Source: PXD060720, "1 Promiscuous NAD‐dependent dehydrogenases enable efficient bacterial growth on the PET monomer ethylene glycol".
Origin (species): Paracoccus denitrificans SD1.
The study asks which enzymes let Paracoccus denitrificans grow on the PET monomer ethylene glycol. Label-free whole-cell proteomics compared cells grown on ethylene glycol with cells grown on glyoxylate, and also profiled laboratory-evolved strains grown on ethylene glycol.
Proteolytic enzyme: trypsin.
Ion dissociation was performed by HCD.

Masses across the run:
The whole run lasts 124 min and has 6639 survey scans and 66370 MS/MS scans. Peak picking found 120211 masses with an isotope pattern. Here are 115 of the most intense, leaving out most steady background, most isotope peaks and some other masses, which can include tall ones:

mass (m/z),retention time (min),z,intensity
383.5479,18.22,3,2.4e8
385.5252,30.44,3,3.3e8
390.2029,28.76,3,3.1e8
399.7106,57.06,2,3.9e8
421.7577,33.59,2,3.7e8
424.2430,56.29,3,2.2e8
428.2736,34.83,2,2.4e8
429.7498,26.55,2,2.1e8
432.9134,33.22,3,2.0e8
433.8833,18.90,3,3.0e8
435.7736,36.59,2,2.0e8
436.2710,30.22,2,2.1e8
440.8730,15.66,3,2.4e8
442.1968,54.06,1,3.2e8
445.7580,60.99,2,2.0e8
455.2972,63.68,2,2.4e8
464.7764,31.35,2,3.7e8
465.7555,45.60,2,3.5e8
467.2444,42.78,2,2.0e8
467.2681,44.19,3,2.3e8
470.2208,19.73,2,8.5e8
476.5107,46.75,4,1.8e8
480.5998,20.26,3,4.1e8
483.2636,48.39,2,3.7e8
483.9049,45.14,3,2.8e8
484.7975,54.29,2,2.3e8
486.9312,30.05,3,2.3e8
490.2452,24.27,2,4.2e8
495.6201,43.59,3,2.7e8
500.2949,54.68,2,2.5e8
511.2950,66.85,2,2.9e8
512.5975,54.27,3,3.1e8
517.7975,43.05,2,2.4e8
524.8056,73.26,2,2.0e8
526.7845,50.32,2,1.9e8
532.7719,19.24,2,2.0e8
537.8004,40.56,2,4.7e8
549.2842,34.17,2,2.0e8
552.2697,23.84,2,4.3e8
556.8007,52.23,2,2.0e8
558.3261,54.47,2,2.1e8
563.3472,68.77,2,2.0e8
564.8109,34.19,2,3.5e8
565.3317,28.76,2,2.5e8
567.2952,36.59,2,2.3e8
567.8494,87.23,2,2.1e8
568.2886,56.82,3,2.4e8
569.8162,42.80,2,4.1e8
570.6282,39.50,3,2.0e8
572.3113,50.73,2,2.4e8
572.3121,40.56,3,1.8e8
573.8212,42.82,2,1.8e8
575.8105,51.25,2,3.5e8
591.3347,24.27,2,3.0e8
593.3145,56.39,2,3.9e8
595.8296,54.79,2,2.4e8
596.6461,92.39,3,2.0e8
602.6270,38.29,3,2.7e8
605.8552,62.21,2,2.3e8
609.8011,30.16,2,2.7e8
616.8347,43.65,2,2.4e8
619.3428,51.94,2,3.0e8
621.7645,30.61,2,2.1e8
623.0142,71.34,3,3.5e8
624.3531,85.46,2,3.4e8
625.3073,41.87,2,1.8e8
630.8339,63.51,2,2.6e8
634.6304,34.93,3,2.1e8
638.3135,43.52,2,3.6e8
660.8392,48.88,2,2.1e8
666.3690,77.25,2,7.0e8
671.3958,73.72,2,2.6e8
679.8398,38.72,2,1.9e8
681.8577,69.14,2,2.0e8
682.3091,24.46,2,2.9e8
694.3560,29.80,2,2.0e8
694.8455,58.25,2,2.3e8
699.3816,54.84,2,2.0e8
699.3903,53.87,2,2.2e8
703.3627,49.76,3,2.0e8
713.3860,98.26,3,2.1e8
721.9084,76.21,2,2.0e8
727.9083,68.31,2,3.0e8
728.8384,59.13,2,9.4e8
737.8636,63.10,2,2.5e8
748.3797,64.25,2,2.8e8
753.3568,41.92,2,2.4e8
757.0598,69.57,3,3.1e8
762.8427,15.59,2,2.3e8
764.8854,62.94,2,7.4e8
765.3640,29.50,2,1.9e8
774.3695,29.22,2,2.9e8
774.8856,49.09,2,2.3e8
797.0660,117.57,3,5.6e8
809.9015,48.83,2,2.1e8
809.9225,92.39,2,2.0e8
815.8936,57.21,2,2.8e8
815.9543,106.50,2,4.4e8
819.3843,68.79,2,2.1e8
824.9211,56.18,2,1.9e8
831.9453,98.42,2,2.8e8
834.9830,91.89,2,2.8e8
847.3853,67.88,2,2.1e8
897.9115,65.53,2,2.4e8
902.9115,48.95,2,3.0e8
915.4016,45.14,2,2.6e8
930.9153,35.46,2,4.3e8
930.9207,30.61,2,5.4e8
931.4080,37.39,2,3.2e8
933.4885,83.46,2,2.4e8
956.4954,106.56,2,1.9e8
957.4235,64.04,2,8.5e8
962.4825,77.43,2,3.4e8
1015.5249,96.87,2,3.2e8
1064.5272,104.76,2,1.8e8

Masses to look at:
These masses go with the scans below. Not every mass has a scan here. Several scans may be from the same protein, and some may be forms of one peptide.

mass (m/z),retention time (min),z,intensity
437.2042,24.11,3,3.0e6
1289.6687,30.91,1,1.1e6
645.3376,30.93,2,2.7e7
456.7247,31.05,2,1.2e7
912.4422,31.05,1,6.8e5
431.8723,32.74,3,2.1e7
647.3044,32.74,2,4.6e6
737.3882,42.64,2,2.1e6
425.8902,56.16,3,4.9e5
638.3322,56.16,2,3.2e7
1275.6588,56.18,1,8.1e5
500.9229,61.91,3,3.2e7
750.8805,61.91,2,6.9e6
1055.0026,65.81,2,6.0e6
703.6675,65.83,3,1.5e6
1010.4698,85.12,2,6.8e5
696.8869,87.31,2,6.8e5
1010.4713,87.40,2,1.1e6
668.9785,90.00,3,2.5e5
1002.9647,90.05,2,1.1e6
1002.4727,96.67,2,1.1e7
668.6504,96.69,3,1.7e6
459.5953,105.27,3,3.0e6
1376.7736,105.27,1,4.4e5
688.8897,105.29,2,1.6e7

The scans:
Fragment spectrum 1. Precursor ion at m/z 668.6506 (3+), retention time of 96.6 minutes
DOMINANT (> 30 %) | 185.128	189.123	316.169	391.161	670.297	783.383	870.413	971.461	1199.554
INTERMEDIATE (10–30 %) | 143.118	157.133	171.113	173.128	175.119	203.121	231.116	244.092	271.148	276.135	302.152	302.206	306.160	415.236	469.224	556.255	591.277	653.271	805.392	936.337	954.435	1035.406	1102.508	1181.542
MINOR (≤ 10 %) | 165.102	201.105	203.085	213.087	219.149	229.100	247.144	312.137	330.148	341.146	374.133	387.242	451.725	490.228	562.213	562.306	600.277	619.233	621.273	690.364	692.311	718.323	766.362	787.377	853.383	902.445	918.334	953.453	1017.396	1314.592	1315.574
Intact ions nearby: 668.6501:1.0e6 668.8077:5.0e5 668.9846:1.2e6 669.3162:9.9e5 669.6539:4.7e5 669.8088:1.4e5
Call: IAMVFQDPMTSLNSYMR
How sure: 0.99
From: Oligopeptide/dipeptide ABC transporter, ATPase subunit (Pden_1325, A1B1N6)
Assignments:
157.13 a2
175.12 y1
185.13 b2
201.11 int(PM-CO)
203.09 int(AM)
203.12 int(MV-CO)
213.09 int(DP)
219.15 int(VF-CO)
229.10 int(PM)
231.12 int(MV)
244.09 int(QD)
247.14 int(VF)
276.14 int(FQ)
302.15 int(AMV)
306.16 y2
312.14 int(PMT-H2O)
316.17 b3
330.15 int(PMT)
387.24 a4
391.16 int(FQD)
415.24 b4
469.22 y3
490.23 int(VFQD)
556.26 y4
562.31 b5
591.28 y10-H2O++
600.28 y10++
653.27 y5-NH3
670.30 y5
690.36 b6
766.36 y6-NH3
783.38 y6
787.38 b7-H2O
805.39 b7
853.38 y7-NH3
870.41 y7
902.45 b8
953.45 y8-H2O
954.44 y8-NH3
971.46 y8
1102.51 y9
1181.54 y10-H2O
1199.55 y10
1314.59 y11
Another precursor seems to contribute: GPGEYDMADVLGL (2+, m/z 668.81): y2 189.12, y3 302.21, b4 341.15, b6 619.23, b9 936.34, b10 1035.41

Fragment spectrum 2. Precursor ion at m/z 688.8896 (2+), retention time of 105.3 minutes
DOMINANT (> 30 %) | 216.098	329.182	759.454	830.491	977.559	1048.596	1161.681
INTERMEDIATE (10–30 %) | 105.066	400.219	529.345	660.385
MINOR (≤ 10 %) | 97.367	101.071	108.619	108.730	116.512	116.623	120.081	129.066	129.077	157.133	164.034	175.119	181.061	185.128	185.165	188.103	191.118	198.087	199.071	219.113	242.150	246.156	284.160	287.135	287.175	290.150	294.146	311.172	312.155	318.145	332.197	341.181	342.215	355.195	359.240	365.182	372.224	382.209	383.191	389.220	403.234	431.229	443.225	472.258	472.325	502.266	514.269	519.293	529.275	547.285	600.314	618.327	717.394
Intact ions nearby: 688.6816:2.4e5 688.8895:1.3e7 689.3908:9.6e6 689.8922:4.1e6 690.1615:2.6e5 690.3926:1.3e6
Call: SQLAFAVMGLLAR
How sure: 0.99
From: Oligopeptide/dipeptide ABC transporter, ATPase subunit (Pden_1325, A1B1N6)
Assignments:
101.07 imm(Q)
120.08 imm(F)
157.13 int(LA-CO)
175.12 y1
185.13 int(LA)
188.10 a2
191.12 int(AF-CO)
198.09 b2-H2O
199.07 b2-NH3
216.10 b2
219.11 int(AF)
242.15 int(QL)
246.16 y2
290.15 int(AFA)
311.17 b3-H2O
312.16 b3-NH3
329.18 b3
332.20 int(LAF)
342.22 y3-NH3
359.24 y3
372.22 a4
382.21 b4-H2O
383.19 b4-NH3
389.22 int(AFAV)
400.22 b4
403.23 int(LAFA)
472.33 y4
519.29 a5
529.28 b5-H2O
529.35 y5
547.29 b5
600.31 b6-H2O
618.33 b6
660.39 y6
717.39 b7
759.45 y7
830.49 y8
977.56 y9
1048.60 y10
1161.68 y11

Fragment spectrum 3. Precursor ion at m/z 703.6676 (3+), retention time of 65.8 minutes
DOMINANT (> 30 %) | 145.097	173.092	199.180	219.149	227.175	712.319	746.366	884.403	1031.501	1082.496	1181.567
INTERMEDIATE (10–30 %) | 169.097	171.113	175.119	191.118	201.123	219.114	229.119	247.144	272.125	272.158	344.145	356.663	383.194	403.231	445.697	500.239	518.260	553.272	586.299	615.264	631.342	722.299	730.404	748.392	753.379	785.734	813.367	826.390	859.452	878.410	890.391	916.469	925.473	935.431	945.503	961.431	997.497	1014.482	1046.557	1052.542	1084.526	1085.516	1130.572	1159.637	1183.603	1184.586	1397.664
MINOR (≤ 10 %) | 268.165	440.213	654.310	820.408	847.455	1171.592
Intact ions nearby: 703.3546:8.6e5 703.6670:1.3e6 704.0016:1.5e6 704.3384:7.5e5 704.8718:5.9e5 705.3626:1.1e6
Call: FATTDGEVSAVN(+0.98)GIDLDVER
How sure: 0.99
From: Oligopeptide/dipeptide ABC transporter, ATPase subunit (Pden_1325, A1B1N6)
Assignments:
175.12 y1
191.12 a2
219.11 b2
272.13 int(VN(+0.98)G)
344.15 int(DLD)
403.23 y3
518.26 y4
631.34 y5
722.30 b7
746.37 y6
859.45 y7
890.39 b9-H2O
916.47 y8
961.43 b10-H2O
1014.48 y9-NH3
1031.50 y9
1130.57 y10
1183.60 y11-H2O
1184.59 y11-NH3

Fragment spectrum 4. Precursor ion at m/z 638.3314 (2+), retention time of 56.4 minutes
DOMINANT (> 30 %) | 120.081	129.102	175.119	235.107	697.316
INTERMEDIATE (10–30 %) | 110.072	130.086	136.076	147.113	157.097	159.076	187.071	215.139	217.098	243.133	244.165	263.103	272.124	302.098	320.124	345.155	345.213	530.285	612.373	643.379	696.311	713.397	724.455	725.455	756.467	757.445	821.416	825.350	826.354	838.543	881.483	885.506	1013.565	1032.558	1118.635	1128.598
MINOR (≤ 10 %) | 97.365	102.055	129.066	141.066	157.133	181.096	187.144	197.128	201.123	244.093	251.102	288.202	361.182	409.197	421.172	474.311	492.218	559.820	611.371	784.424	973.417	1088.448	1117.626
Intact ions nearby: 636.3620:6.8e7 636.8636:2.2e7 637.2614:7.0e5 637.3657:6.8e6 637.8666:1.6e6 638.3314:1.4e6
Call: FDGAEILNATPK
How sure: 0.99
From: Oligopeptide/dipeptide ABC transporter, ATPase subunit (Pden_1325, A1B1N6)
Assignments:
102.06 imm(E)
120.08 imm(F)
129.10 y1-H2O
130.09 y1-NH3
147.11 y1
235.11 a2
244.09 int(DGA)
244.17 y2
263.10 b2
320.12 b3
345.21 y3
643.38 y6
756.47 y7
885.51 y8
1013.57 y10
1128.60 y11

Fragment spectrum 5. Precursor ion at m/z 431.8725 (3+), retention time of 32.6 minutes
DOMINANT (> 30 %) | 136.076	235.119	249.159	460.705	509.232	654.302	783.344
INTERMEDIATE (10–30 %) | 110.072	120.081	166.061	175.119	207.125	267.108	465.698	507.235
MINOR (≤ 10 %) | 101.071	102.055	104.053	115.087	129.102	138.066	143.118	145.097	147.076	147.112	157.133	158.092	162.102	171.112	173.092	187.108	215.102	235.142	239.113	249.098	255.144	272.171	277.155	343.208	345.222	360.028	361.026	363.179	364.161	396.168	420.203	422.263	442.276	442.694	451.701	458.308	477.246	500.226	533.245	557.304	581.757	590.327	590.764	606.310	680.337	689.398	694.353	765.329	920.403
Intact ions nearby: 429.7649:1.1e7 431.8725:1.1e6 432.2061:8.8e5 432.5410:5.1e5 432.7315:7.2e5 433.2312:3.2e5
Call: LYPHEFSGGMR
How sure: 0.99
From: Oligopeptide/dipeptide ABC transporter, ATPase subunit (Pden_1325, A1B1N6)
Assignments:
102.06 imm(E)
104.05 imm(M)
110.07 imm(H)
120.08 imm(F)
136.08 imm(Y)
158.09 y1-NH3
175.12 y1
207.13 int(PH-CO)
235.12 int(PH)
239.11 int(HE-CO)
249.10 int(HE-H2O)
249.16 a2
267.11 int(HE)
277.16 b2
363.18 y3
364.16 int(PHE)
420.20 y4
451.70 y8-H2O++
460.71 y8++
500.23 y9-H2O++
507.24 y5
509.23 y9++
581.76 y10-H2O++
590.76 y10++
654.30 y6
765.33 y7-H2O
783.34 y7
920.40 y8

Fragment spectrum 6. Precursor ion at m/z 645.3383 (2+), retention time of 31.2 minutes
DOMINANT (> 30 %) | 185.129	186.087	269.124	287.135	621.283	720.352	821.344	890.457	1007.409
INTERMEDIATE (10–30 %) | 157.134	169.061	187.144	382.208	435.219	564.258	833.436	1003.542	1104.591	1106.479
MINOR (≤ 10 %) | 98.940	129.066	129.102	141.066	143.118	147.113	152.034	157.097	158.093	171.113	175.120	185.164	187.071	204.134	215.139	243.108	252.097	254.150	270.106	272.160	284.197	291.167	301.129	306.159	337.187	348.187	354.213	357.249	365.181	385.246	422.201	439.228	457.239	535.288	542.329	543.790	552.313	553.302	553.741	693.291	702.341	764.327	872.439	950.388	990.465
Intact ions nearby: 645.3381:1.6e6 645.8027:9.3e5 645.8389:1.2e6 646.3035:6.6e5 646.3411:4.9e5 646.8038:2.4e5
Call: GQTLGIVGESGSGK
How sure: 0.99
From: Oligopeptide/dipeptide ABC transporter, ATPase subunit (Pden_1325, A1B1N6)
Assignments:
129.10 y1-H2O
143.12 int(LG-CO)
147.11 y1
157.10 int(VG)
158.09 a2
169.06 b2-NH3
171.11 int(LG)
186.09 b2
187.07 int(GE)
187.14 int(TL-CO)
204.13 y2
215.14 int(TL)
254.15 int(TLG-H2O)
269.12 b3-H2O
270.11 b3-NH3
272.16 int(TLG)
284.20 int(LGI)
287.14 b3
291.17 y3
348.19 y4
382.21 b4-H2O
385.25 int(TLGI)
435.22 y5
439.23 b5-H2O
457.24 b5
543.79 y12-H2O++
552.31 b6-H2O
553.30 b6-NH3
564.26 y6
621.28 y7
702.34 y8-H2O
720.35 y8
833.44 y9
872.44 y10-H2O
890.46 y10
1003.54 y11
1104.59 y12

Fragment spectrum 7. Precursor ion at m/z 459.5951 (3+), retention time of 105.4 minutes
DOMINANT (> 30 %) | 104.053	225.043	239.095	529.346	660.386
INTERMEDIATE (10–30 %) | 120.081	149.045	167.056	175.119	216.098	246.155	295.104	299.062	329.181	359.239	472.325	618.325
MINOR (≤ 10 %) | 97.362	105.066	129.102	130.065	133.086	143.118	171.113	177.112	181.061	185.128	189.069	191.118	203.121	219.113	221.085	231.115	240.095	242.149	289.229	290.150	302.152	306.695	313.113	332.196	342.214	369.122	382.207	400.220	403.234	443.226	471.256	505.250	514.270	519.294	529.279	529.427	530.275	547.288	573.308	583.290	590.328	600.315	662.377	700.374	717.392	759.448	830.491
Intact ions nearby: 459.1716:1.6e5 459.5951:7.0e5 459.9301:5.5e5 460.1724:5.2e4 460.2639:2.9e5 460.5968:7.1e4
The same neutral mass as scan 2, in a different charge state and at about the same time. Shared peaks include scan 2's y1, y2, y3, y4, y5, y6, y7 and y8.
Call: SQLAFAVMGLLAR
How sure: 0.99
From: Oligopeptide/dipeptide ABC transporter, ATPase subunit (Pden_1325, A1B1N6)
Assignments:
104.05 imm(M)
120.08 imm(F)
143.12 int(AV-CO)
171.11 int(AV)
175.12 y1
185.13 int(LA)
189.07 int(MG)
191.12 int(AF-CO)
203.12 int(VM-CO)
216.10 b2
219.11 int(AF)
231.12 int(VM)
242.15 int(QL)
246.16 y2
290.15 int(AFA)
302.15 int(AVM)
329.18 b3
332.20 int(LAF)
342.21 y3-NH3
359.24 y3
382.21 b4-H2O
400.22 b4
403.23 int(LAFA)
472.33 y4
519.29 a5
529.28 b5-H2O
529.35 y5
547.29 b5
590.33 a6
600.32 b6-H2O
618.33 b6
660.39 y6
700.37 b7-NH3
717.39 b7
759.45 y7
830.49 y8

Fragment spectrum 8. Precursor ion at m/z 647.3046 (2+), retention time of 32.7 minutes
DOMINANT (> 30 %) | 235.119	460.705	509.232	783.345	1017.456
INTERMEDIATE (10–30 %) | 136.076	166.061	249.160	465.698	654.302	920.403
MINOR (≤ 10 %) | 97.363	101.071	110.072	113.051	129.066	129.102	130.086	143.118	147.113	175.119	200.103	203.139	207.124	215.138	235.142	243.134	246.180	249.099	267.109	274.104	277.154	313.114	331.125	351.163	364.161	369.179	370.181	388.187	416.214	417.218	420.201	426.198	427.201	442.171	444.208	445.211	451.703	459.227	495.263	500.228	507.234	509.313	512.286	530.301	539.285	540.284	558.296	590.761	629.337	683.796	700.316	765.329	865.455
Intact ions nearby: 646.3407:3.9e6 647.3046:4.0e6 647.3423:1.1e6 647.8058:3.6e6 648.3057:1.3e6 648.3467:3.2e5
Same neutral mass as scan 5, in a different charge state and at about the same time. The peaks in common include that scan's y4, y5, y6, y7, y8, y8++, y9++ and y10++.
Call: LYPHEFSGGMR
How sure: 0.99
From: Oligopeptide/dipeptide ABC transporter, ATPase subunit (Pden_1325, A1B1N6)
Assignments:
110.07 imm(H)
136.08 imm(Y)
175.12 y1
207.12 int(PH-CO)
235.12 int(PH)
249.10 int(HE-H2O)
249.16 a2
267.11 int(HE)
277.15 b2
364.16 int(PHE)
420.20 y4
451.70 y8-H2O++
460.71 y8++
500.23 y9-H2O++
507.23 y5
509.23 y9++
590.76 y10++
654.30 y6
765.33 y7-H2O
783.35 y7
920.40 y8
1017.46 y9

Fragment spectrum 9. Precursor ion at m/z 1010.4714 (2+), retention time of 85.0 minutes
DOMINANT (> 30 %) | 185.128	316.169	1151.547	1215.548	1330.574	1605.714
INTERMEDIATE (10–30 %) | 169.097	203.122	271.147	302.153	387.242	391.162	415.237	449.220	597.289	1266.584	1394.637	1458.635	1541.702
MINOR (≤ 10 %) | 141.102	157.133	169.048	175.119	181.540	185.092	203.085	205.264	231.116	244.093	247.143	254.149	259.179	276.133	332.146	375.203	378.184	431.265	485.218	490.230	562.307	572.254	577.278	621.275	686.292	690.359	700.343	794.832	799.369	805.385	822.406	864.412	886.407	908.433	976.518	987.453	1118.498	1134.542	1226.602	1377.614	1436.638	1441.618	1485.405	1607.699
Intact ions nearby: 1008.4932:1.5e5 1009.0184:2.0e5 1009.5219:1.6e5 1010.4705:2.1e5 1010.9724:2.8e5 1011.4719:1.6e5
Compared with scan 1, the neutral mass is about 16.00 Da heavier. Recurring here: that scan's b2, b3, b4, b5, b6, b7 and y1. Moved by the same mass: that scan's y3 to 485.22, y4 to 572.25, y5 to 686.29, y6 to 799.37, y7 to 886.41.
Call: IAMVFQDPMTSLNSYM(+15.99)R
How sure: 0.99
From: Oligopeptide/dipeptide ABC transporter, ATPase subunit (Pden_1325, A1B1N6)
Assignments:
157.13 a2
175.12 y1
185.13 b2
203.09 int(AM)
203.12 int(MV-CO)
231.12 int(MV)
244.09 int(QD)
247.14 int(VF)
276.13 int(FQ)
302.15 int(AMV)
316.17 b3
375.20 int(VFQ)
378.18 int(MVF)
387.24 a4
391.16 int(FQD)
415.24 b4
449.22 int(AMVF)
485.22 y3
490.23 int(VFQD)
562.31 b5
572.25 y4
686.29 y5
690.36 b6
799.37 y6
805.39 b7
822.41 y7-CH4SO
886.41 y7
987.45 y8
1118.50 y9
1134.54 b10
1151.55 y10-CH4SO
1215.55 y10
1266.58 y11-CH4SO
1330.57 y11
1394.64 y12-CH4SO
1441.62 y12-NH3
1458.64 y12
1541.70 y13-CH4SO
1605.71 y13

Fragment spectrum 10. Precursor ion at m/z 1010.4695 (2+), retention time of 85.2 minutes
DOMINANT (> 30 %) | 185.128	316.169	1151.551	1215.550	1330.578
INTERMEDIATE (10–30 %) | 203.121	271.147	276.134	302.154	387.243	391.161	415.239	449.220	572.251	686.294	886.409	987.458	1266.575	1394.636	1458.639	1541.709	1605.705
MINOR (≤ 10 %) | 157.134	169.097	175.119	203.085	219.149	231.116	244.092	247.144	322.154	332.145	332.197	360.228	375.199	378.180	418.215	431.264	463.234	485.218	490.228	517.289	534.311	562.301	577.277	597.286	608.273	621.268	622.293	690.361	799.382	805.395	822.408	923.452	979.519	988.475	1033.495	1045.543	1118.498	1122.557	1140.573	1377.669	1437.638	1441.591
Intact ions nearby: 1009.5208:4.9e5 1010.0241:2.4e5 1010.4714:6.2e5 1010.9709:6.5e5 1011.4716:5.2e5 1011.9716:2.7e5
The same precursor as scan 9 and at about the same time. Recurring here: scan 9's y6, y7, y8, y9, y10, y11, y12 and y13.
Call: IAMVFQDPMTSLNSYM(+15.99)R
How sure: 0.99
From: Oligopeptide/dipeptide ABC transporter, ATPase subunit (Pden_1325, A1B1N6)
Assignments:
157.13 a2
175.12 y1
185.13 b2
203.09 int(AM)
203.12 int(MV-CO)
219.15 int(VF-CO)
231.12 int(MV)
244.09 int(QD)
247.14 int(VF)
276.13 int(FQ)
302.15 int(AMV)
316.17 b3
322.15 y2
387.24 a4
391.16 int(FQD)
415.24 b4
449.22 int(AMVF)
485.22 y3
490.23 int(VFQD)
534.31 a5
562.30 b5
572.25 y4
608.27 y10++
622.29 y5-CH4SO
686.29 y5
690.36 b6
799.38 y6
805.40 b7
822.41 y7-CH4SO
886.41 y7
987.46 y8
1033.50 b9
1118.50 y9
1151.55 y10-CH4SO
1215.55 y10
1266.58 y11-CH4SO
1330.58 y11
1394.64 y12-CH4SO
1458.64 y12
1541.71 y13-CH4SO
1605.71 y13

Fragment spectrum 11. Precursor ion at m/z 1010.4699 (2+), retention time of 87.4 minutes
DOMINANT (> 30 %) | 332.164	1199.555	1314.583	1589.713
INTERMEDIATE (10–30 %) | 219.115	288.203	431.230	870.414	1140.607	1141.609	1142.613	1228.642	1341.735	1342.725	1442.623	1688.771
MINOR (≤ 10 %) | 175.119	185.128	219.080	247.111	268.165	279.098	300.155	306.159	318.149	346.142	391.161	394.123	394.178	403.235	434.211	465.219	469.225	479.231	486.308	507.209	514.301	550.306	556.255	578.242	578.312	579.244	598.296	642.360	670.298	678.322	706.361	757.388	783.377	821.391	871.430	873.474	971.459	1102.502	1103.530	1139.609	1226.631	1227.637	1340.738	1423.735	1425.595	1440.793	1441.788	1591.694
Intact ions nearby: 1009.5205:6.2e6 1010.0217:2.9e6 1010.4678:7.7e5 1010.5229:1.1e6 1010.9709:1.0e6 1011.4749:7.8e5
Relative to scan 1, this peptide measures about 16.00 Da heavier. Shared peaks include that scan's y4, y5, y6, y7, y8, y9, y10 and y11. Moved by the same mass: scan 1's b3 to 332.16, b4 to 431.23, b6 to 706.36, b7 to 821.39.
Call: IAM(+15.99)VFQDPMTSLNSYMR
How sure: 0.99
From: Oligopeptide/dipeptide ABC transporter, ATPase subunit (Pden_1325, A1B1N6)
Assignments:
175.12 y1
185.13 b2
219.08 int(AM(+15.99))
219.12 int(M(+15.99)V-CO)
247.11 int(M(+15.99)V)
268.17 b3-CH4SO
306.16 y2
318.15 int(AM(+15.99)V)
332.16 b3
391.16 int(FQD)
394.18 int(M(+15.99)VF)
403.24 a4
431.23 b4
465.22 int(AM(+15.99)VF)
469.23 y3
514.30 b5-CH4SO
556.26 y4
642.36 b6-CH4SO
670.30 y5
706.36 b6
757.39 b7-CH4SO
783.38 y6
821.39 b7
870.41 y7
971.46 y8
1102.50 y9
1199.56 y10
1314.58 y11
1589.71 y13
1688.77 y14

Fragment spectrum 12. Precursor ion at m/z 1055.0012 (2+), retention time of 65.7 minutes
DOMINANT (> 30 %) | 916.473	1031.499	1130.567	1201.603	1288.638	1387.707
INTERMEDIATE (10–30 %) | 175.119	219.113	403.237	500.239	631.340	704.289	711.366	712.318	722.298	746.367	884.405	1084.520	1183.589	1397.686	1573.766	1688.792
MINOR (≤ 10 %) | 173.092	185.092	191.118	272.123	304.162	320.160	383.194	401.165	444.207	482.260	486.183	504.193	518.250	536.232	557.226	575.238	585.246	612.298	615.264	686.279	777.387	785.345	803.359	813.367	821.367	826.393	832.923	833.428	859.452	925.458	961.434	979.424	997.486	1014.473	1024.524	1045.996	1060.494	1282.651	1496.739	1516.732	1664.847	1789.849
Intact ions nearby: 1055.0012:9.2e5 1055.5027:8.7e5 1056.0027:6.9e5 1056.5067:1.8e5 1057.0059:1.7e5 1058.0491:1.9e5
Same neutral mass as scan 3, in a different charge state and at about the same time. Shared peaks include scan 3's b7, y1, y5, y6, y7, y8, y9 and y10.
Call: FATTDGEVSAVN(+0.98)GIDLDVER
How sure: 0.99
From: Oligopeptide/dipeptide ABC transporter, ATPase subunit (Pden_1325, A1B1N6)
Assignments:
173.09 int(AT)
175.12 y1
191.12 a2
219.11 b2
272.12 int(VN(+0.98)G)
304.16 y2
320.16 b3
401.17 int(DGEV)
536.23 b5
631.34 y5
704.29 b7-H2O
722.30 b7
746.37 y6
803.36 b8-H2O
821.37 b8
859.45 y7
916.47 y8
961.43 b10-H2O
1014.47 y9-NH3
1031.50 y9
1046.00 precursor-H2O++
1060.49 b11-H2O
1130.57 y10
1183.59 y11-H2O
1201.60 y11
1288.64 y12
1387.71 y13
1573.77 y15
1688.79 y16
1789.85 y17

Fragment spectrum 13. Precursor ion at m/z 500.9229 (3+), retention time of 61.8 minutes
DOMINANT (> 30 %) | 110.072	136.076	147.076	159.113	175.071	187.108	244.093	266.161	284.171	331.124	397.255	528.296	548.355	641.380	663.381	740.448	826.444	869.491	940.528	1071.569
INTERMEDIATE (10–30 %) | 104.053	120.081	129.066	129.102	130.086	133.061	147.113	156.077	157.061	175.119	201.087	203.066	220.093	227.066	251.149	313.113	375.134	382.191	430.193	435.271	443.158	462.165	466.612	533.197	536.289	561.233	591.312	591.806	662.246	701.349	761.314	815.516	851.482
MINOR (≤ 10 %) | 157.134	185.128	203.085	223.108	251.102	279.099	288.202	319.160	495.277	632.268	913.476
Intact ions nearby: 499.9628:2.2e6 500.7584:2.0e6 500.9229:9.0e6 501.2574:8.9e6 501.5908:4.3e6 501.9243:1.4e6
Call: VSDQMAEVLMLHK
How sure: 0.99
From: Oligopeptide/dipeptide ABC transporter, ATPase subunit (Pden_1325, A1B1N6)
Assignments:
104.05 imm(M)
110.07 imm(H)
129.10 y1-H2O
130.09 y1-NH3
147.11 y1
159.11 a2
187.11 b2
201.09 int(AE)
203.07 int(SD)
203.09 int(MA)
244.09 int(DQ)
251.15 int(LH)
266.16 y2-H2O
284.17 y2
313.11 int(SDQ-H2O)
331.12 int(SDQ)
375.13 int(DQM)
382.19 int(MLH)
397.26 y3
430.19 b4
462.17 int(SDQM)
495.28 int(LMLH)
528.30 y4
536.29 y9++
561.23 b5
591.31 y10-H2O++
591.81 y10-NH3++
632.27 b6
641.38 y5
701.35 y12++
740.45 y6
761.31 b7
851.48 y7-H2O
869.49 y7
940.53 y8
1071.57 y9
Another precursor seems to contribute: SSYDLFLR (2+, m/z 500.76): b2 175.07, y1 175.12, y2 288.20, y3 435.27, y4 548.36, y5 663.38, y6 826.44, y7 913.48

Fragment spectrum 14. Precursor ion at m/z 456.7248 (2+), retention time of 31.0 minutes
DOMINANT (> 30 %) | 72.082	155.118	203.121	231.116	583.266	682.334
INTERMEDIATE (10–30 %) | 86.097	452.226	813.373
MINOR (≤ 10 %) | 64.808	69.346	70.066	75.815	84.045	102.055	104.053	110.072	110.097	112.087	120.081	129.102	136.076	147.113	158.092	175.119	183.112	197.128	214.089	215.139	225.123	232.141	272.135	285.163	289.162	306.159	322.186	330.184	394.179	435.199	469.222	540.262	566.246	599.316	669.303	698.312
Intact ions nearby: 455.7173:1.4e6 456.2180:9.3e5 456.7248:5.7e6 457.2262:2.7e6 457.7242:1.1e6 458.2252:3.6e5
Call: VMVMYGGR
How sure: 0.99
From: Oligopeptide/dipeptide ABC transporter, ATPase subunit (Pden_1325, A1B1N6)
Assignments:
72.08 imm(V)
104.05 imm(M)
112.09 imm(R-NH3)
136.08 imm(Y)
158.09 y1-NH3
175.12 y1
203.12 a2
231.12 b2
232.14 y2
272.14 y3-NH3
289.16 y3
330.18 b3
394.18 int(VMY)
435.20 y4-NH3
452.23 y4
583.27 y5
682.33 y6
813.37 y7

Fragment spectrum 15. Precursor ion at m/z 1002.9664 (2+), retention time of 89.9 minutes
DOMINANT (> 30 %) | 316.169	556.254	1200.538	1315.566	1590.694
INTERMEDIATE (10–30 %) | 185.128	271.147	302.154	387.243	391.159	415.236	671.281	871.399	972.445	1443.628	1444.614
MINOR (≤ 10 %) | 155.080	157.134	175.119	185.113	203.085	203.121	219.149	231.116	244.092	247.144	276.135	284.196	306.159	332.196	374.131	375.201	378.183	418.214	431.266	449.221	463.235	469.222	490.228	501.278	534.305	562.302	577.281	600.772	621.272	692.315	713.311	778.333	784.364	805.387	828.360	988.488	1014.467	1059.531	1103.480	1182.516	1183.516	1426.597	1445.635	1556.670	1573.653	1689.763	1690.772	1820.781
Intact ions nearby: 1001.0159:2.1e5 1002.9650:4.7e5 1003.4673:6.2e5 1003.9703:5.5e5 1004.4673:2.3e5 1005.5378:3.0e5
Relative to scan 1, the neutral mass is about 0.99 Da heavier. Recurring here: that scan's b3, b4, b5, b7, y1, y2, y3 and y4. Moved by the same mass: that scan's y5 to 671.28, y6 to 784.36, y7 to 871.40, y8 to 972.45, y9 to 1103.48.
Call: IAMVFQDPMTSLN(+0.98)SYMR
How sure: 0.99
From: Oligopeptide/dipeptide ABC transporter, ATPase subunit (Pden_1325, A1B1N6)
Assignments:
157.13 a2
175.12 y1
185.13 b2
203.09 int(AM)
203.12 int(MV-CO)
219.15 int(VF-CO)
231.12 int(MV)
244.09 int(QD)
247.14 int(VF)
276.14 int(FQ)
302.15 int(AMV)
306.16 y2
316.17 b3
375.20 int(VFQ)
378.18 int(MVF)
387.24 a4
391.16 int(FQD)
415.24 b4
449.22 int(AMVF)
469.22 y3
490.23 int(VFQD)
556.25 y4
562.30 b5
600.77 y10++
671.28 y5
713.31 y12-H2O++
784.36 y6
805.39 b7
871.40 y7
972.45 y8
1103.48 y9
1183.52 y10-NH3
1200.54 y10
1315.57 y11
1426.60 y12-NH3
1443.63 y12
1573.65 y13-NH3
1590.69 y13
1689.76 y14
1690.77 y14 isotope

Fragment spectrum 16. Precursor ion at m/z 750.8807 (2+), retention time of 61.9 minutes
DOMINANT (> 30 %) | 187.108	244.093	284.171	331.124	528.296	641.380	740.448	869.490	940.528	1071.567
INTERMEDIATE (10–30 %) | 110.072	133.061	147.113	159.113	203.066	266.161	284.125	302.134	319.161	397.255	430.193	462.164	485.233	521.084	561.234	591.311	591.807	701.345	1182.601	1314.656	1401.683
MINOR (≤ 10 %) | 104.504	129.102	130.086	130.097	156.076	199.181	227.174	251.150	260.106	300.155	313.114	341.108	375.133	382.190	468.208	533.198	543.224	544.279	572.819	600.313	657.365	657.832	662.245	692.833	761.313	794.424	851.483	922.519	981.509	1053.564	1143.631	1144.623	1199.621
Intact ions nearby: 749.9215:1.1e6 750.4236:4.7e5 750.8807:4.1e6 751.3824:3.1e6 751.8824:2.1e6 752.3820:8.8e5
The same neutral mass as scan 13, in a different charge state and at about the same time. The peaks in common include that scan's y3, y4, y5, y6, y7, y8, y9 and y12++.
Call: VSDQMAEVLMLHK
How sure: 0.99
From: Oligopeptide/dipeptide ABC transporter, ATPase subunit (Pden_1325, A1B1N6)
Assignments:
110.07 imm(H)
129.10 y1-H2O
130.09 y1-NH3
147.11 y1
159.11 a2
187.11 b2
203.07 int(SD)
244.09 int(DQ)
251.15 int(LH)
260.11 int(QM)
266.16 y2-H2O
284.13 b3-H2O
284.17 y2
300.16 int(AEV)
302.13 b3
313.11 int(SDQ-H2O)
331.12 int(SDQ)
375.13 int(DQM)
382.19 int(MLH)
397.26 y3
430.19 b4
462.16 int(SDQM)
528.30 y4
543.22 b5-H2O
561.23 b5
591.31 y10-H2O++
591.81 y10-NH3++
600.31 y10++
641.38 y5
657.83 y11++
692.83 y12-NH3++
701.35 y12++
740.45 y6
761.31 b7
851.48 y7-H2O
869.49 y7
922.52 y8-H2O
940.53 y8
1053.56 y9-H2O
1071.57 y9
1182.60 y10-NH3
1199.62 y10
1314.66 y11
1401.68 y12

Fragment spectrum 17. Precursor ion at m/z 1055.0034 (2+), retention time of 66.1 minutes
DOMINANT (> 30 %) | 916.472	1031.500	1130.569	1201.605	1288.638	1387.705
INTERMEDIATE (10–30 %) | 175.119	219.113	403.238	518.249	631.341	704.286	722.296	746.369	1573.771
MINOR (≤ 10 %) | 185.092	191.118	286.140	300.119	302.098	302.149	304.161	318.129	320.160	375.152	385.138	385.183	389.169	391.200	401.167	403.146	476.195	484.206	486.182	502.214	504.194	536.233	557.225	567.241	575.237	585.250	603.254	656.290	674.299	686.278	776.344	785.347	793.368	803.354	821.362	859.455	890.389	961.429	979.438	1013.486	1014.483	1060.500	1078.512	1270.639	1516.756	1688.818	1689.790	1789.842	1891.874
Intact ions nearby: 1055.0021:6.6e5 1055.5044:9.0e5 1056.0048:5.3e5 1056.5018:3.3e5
The same precursor as scan 12 and at about the same time. The peaks in common include scan 12's y8, y9, y10, y11, y12, y13, y15 and y17.
Call: FATTDGEVSAVN(+0.98)GIDLDVER
How sure: 0.99
From: Oligopeptide/dipeptide ABC transporter, ATPase subunit (Pden_1325, A1B1N6)
Assignments:
175.12 y1
191.12 a2
219.11 b2
286.14 int(GEV)
300.12 int(TTD-H2O)
302.10 int(DGE)
302.15 b3-H2O
304.16 y2
318.13 int(TTD)
320.16 b3
375.15 int(TTDG)
389.17 int(ATTD)
401.17 int(DGEV)
403.15 int(TDGE)
536.23 b5
631.34 y5
704.29 b7-H2O
722.30 b7
746.37 y6
793.37 a8
803.35 b8-H2O
821.36 b8
859.46 y7
890.39 b9-H2O
916.47 y8
961.43 b10-H2O
979.44 b10
1013.49 y9-H2O
1014.48 y9-NH3
1031.50 y9
1060.50 b11-H2O
1078.51 b11
1130.57 y10
1201.61 y11
1270.64 y12-H2O
1288.64 y12
1387.71 y13
1516.76 y14
1573.77 y15
1789.84 y17

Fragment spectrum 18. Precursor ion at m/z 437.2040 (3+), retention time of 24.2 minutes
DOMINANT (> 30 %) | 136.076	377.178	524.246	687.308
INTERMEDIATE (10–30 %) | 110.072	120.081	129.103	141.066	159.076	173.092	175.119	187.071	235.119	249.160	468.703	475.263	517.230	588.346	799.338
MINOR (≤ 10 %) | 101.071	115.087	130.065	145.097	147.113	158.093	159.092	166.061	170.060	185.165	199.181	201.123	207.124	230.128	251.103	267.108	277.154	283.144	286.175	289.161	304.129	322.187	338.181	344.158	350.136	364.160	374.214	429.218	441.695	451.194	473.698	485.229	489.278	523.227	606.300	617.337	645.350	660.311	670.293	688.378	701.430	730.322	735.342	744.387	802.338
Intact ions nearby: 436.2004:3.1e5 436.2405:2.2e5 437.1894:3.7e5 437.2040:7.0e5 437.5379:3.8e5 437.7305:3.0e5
Relative to scan 5, this peptide measures about 15.99 Da heavier. The peaks in common include that scan's b2 and y1. Moved by the same mass, divided by the ion's charge: scan 5's y5 to 523.23, y6 to 670.29, y7 to 799.34, y8++ to 468.70, y9++ to 517.23.
Call: LYPHEFSGGM(+15.99)R
How sure: 0.99
From: Oligopeptide/dipeptide ABC transporter, ATPase subunit (Pden_1325, A1B1N6)
Assignments:
110.07 imm(H)
120.08 imm(F)
136.08 imm(Y)
158.09 y1-NH3
175.12 y1
249.16 a2
277.15 b2
364.16 int(PHE)
468.70 y8++
485.23 y9-CH4SO++
517.23 y9++
523.23 y5
606.30 y6-CH4SO
670.29 y6
735.34 y7-CH4SO
799.34 y7
Another precursor seems to contribute: WAQSLGGR (2+, m/z 437.73): y3 289.16, y5 489.28, y6 617.34, y7 688.38

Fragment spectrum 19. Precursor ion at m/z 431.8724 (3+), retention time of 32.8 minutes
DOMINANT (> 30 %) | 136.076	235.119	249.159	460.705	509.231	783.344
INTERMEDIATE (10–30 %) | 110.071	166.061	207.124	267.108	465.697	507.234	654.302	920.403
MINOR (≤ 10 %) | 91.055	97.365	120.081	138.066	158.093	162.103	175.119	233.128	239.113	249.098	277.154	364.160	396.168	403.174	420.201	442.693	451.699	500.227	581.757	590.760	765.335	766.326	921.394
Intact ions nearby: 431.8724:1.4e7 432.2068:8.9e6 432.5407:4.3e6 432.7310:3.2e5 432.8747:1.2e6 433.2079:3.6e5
Same precursor as scan 5 and at about the same time. Recurring here: scan 5's y4, y5, y6, y7, y8, y8++, y9++ and y10++.
Call: LYPHEFSGGMR
How sure: 0.99
From: Oligopeptide/dipeptide ABC transporter, ATPase subunit (Pden_1325, A1B1N6)
Assignments:
110.07 imm(H)
120.08 imm(F)
136.08 imm(Y)
158.09 y1-NH3
175.12 y1
207.12 int(PH-CO)
235.12 int(PH)
239.11 int(HE-CO)
249.10 int(HE-H2O)
249.16 a2
267.11 int(HE)
277.15 b2
364.16 int(PHE)
403.17 y4-NH3
420.20 y4
451.70 y8-H2O++
460.71 y8++
500.23 y9-H2O++
507.23 y5
509.23 y9++
581.76 y10-H2O++
590.76 y10++
654.30 y6
765.34 y7-H2O
783.34 y7
920.40 y8

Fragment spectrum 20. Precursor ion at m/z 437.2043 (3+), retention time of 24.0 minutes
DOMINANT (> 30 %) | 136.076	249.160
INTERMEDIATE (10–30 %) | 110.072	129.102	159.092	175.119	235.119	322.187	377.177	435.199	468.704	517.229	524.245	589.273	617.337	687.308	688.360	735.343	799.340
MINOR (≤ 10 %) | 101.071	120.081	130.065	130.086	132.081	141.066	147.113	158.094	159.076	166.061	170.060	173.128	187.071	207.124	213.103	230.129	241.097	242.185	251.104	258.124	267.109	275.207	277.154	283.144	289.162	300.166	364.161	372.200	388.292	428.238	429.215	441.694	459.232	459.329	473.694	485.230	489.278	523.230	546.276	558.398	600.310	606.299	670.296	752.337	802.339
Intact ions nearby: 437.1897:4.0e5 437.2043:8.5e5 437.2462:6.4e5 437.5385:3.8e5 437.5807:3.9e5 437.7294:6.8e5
Same precursor as scan 18 and at about the same time. Recurring here: scan 18's b2, y1, y5, y6, y7, y8++ and y9++.
Call: LYPHEFSGGM(+15.99)R
How sure: 0.99
From: Oligopeptide/dipeptide ABC transporter, ATPase subunit (Pden_1325, A1B1N6)
Assignments:
110.07 imm(H)
120.08 imm(F)
136.08 imm(Y)
158.09 y1-NH3
175.12 y1
249.16 a2
277.15 b2
364.16 int(PHE)
372.20 y4-CH4SO
459.23 y5-CH4SO
468.70 y8++
485.23 y9-CH4SO++
517.23 y9++
523.23 y5
606.30 y6-CH4SO
670.30 y6
735.34 y7-CH4SO
799.34 y7
Another precursor seems to contribute: RYDPGYVALKK (3+, m/z 437.25): y1 147.11, y2 275.21, y3 388.29, b3 435.20, y4 459.33, y5 558.40, b5 589.27, b6 752.34

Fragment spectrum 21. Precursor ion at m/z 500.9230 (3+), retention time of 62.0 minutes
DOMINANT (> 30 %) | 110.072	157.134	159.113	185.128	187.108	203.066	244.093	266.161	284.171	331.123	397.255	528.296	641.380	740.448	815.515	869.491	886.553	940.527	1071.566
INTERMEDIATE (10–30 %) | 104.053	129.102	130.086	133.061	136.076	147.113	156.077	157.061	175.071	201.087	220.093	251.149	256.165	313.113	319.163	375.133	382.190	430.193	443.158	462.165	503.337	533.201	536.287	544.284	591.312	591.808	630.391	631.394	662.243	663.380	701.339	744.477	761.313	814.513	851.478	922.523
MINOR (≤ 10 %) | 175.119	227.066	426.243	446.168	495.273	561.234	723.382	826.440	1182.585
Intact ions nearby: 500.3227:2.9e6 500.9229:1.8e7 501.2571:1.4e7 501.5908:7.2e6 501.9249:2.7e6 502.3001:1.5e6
The same precursor as scan 13 and at about the same time. Shared peaks include scan 13's y4, y5, y6, y7, y8, y9, y9++ and y12++.
Call: VSDQMAEVLMLHK
How sure: 0.99
From: Oligopeptide/dipeptide ABC transporter, ATPase subunit (Pden_1325, A1B1N6)
Assignments:
104.05 imm(M)
110.07 imm(H)
129.10 y1-H2O
130.09 y1-NH3
147.11 y1
159.11 a2
175.07 int(SD-CO)
187.11 b2
201.09 int(AE)
203.07 int(SD)
244.09 int(DQ)
251.15 int(LH)
266.16 y2-H2O
284.17 y2
313.11 int(SDQ-H2O)
331.12 int(SDQ)
375.13 int(DQM)
382.19 int(MLH)
397.26 y3
426.24 y7-H2O++
430.19 b4
446.17 int(DQMA)
462.17 int(SDQM)
495.27 int(LMLH)
528.30 y4
536.29 y9++
561.23 b5
591.31 y10-H2O++
591.81 y10-NH3++
641.38 y5
701.34 y12++
740.45 y6
761.31 b7
851.48 y7-H2O
869.49 y7
922.52 y8-H2O
940.53 y8
1071.57 y9

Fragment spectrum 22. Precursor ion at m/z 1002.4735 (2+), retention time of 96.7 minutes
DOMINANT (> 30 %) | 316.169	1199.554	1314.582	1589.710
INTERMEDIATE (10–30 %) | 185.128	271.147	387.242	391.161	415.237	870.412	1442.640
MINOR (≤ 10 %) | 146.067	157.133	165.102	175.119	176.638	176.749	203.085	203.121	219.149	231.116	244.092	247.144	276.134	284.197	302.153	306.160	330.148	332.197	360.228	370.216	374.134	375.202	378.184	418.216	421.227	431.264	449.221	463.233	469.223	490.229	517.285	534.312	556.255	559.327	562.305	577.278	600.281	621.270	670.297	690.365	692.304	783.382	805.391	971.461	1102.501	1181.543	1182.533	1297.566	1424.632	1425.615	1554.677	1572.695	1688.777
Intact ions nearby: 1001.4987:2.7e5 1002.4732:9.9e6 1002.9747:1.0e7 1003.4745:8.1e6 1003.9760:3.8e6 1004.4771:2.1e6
Same neutral mass as scan 1, in a different charge state and at about the same time. Recurring here: scan 1's y5, y6, y7, y8, y9, y10, y10++ and y11.
Call: IAMVFQDPMTSLNSYMR
How sure: 0.99
From: Oligopeptide/dipeptide ABC transporter, ATPase subunit (Pden_1325, A1B1N6)
Assignments:
157.13 a2
175.12 y1
185.13 b2
203.09 int(AM)
203.12 int(MV-CO)
219.15 int(VF-CO)
231.12 int(MV)
244.09 int(QD)
247.14 int(VF)
276.13 int(FQ)
302.15 int(AMV)
306.16 y2
316.17 b3
330.15 int(PMT)
375.20 int(VFQ)
378.18 int(MVF)
387.24 a4
391.16 int(FQD)
415.24 b4
449.22 int(AMVF)
469.22 y3
490.23 int(VFQD)
534.31 a5
556.26 y4
562.31 b5
600.28 y10++
670.30 y5
690.37 b6
783.38 y6
805.39 b7
870.41 y7
971.46 y8
1102.50 y9
1181.54 y10-H2O
1182.53 y10-NH3
1199.55 y10
1314.58 y11
1424.63 y12-H2O
1425.62 y12-NH3
1442.64 y12
1572.70 y13-NH3
1589.71 y13
1688.78 y14

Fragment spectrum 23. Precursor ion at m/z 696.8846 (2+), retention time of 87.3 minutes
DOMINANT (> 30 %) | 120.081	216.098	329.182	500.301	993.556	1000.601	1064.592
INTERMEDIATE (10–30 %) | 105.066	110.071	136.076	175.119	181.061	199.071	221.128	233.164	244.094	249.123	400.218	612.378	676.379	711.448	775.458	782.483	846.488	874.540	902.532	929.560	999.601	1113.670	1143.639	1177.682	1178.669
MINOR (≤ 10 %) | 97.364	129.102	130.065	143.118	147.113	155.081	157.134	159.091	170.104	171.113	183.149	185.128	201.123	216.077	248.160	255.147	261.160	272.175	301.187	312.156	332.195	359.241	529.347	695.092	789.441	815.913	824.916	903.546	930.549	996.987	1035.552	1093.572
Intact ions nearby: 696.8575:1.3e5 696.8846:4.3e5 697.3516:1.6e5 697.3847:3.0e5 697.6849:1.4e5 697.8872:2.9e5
Against scan 2, this peptide measures about 15.99 Da heavier. Recurring here: scan 2's b2, b3, b4, y1, y3 and y5. Moved by the same mass: scan 2's y6 to 676.38, y8 to 846.49, y9 to 993.56, y10 to 1064.59, y11 to 1177.68.
Call: SQLAFAVM(+15.99)GLLAR
How sure: 0.99
From: Oligopeptide/dipeptide ABC transporter, ATPase subunit (Pden_1325, A1B1N6)
Assignments:
120.08 imm(F)
143.12 int(AV-CO)
157.13 int(LA-CO)
171.11 int(AV)
175.12 y1
185.13 int(LA)
199.07 b2-NH3
216.10 b2
301.19 a3
312.16 b3-NH3
329.18 b3
332.20 int(LAF)
359.24 y3
400.22 b4
529.35 y5
676.38 y6
711.45 y7-CH4SO
846.49 y8
929.56 y9-CH4SO
993.56 y9
1000.60 y10-CH4SO
1064.59 y10
1177.68 y11

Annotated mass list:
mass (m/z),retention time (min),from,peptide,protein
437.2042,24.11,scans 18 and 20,LYPHEFSGGM(+15.99)R,"Oligopeptide/dipeptide ABC transporter, ATPase subunit (A1B1N6)"
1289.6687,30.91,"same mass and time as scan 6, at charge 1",GQTLGIVGESGSGK,"Oligopeptide/dipeptide ABC transporter, ATPase subunit (A1B1N6)"
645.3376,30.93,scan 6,GQTLGIVGESGSGK,"Oligopeptide/dipeptide ABC transporter, ATPase subunit (A1B1N6)"
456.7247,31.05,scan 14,VMVMYGGR,"Oligopeptide/dipeptide ABC transporter, ATPase subunit (A1B1N6)"
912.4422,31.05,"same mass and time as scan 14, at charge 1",VMVMYGGR,"Oligopeptide/dipeptide ABC transporter, ATPase subunit (A1B1N6)"
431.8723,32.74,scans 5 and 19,LYPHEFSGGMR,"Oligopeptide/dipeptide ABC transporter, ATPase subunit (A1B1N6)"
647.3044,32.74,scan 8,LYPHEFSGGMR,"Oligopeptide/dipeptide ABC transporter, ATPase subunit (A1B1N6)"
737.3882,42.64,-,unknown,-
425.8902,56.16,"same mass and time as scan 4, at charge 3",FDGAEILNATPK,"Oligopeptide/dipeptide ABC transporter, ATPase subunit (A1B1N6)"
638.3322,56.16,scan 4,FDGAEILNATPK,"Oligopeptide/dipeptide ABC transporter, ATPase subunit (A1B1N6)"
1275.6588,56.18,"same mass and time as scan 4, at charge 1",FDGAEILNATPK,"Oligopeptide/dipeptide ABC transporter, ATPase subunit (A1B1N6)"
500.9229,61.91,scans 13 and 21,VSDQMAEVLMLHK,"Oligopeptide/dipeptide ABC transporter, ATPase subunit (A1B1N6)"
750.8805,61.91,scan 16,VSDQMAEVLMLHK,"Oligopeptide/dipeptide ABC transporter, ATPase subunit (A1B1N6)"
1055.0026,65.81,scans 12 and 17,FATTDGEVSAVN(+0.98)GIDLDVER,"Oligopeptide/dipeptide ABC transporter, ATPase subunit (A1B1N6)"
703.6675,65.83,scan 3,FATTDGEVSAVN(+0.98)GIDLDVER,"Oligopeptide/dipeptide ABC transporter, ATPase subunit (A1B1N6)"
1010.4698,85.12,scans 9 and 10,IAMVFQDPMTSLNSYM(+15.99)R,"Oligopeptide/dipeptide ABC transporter, ATPase subunit (A1B1N6)"
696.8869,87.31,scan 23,SQLAFAVM(+15.99)GLLAR,"Oligopeptide/dipeptide ABC transporter, ATPase subunit (A1B1N6)"
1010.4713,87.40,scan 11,IAM(+15.99)VFQDPMTSLNSYMR,"Oligopeptide/dipeptide ABC transporter, ATPase subunit (A1B1N6)"
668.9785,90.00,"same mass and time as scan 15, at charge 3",IAMVFQDPMTSLN(+0.98)SYMR,"Oligopeptide/dipeptide ABC transporter, ATPase subunit (A1B1N6)"
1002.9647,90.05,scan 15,IAMVFQDPMTSLN(+0.98)SYMR,"Oligopeptide/dipeptide ABC transporter, ATPase subunit (A1B1N6)"
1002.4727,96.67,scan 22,IAMVFQDPMTSLNSYMR,"Oligopeptide/dipeptide ABC transporter, ATPase subunit (A1B1N6)"
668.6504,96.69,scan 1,IAMVFQDPMTSLNSYMR,"Oligopeptide/dipeptide ABC transporter, ATPase subunit (A1B1N6)"
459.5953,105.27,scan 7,SQLAFAVMGLLAR,"Oligopeptide/dipeptide ABC transporter, ATPase subunit (A1B1N6)"
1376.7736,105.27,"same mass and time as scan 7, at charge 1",SQLAFAVMGLLAR,"Oligopeptide/dipeptide ABC transporter, ATPase subunit (A1B1N6)"
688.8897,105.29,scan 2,SQLAFAVMGLLAR,"Oligopeptide/dipeptide ABC transporter, ATPase subunit (A1B1N6)"

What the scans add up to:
- Scans 1, 2, 3, 4, 5, 6, 7, 8, 9, 10, 11, 12, 13, 14, 15, 16, 17, 18, 19, 20, 21, 22 and 23: 8 peptides of Oligopeptide/dipeptide ABC transporter, ATPase subunit (Pden_1325, A1B1N6). These scans cover residues 13-59, 69-80, 90-119, 148-158 and 223-230 of its 351 residues.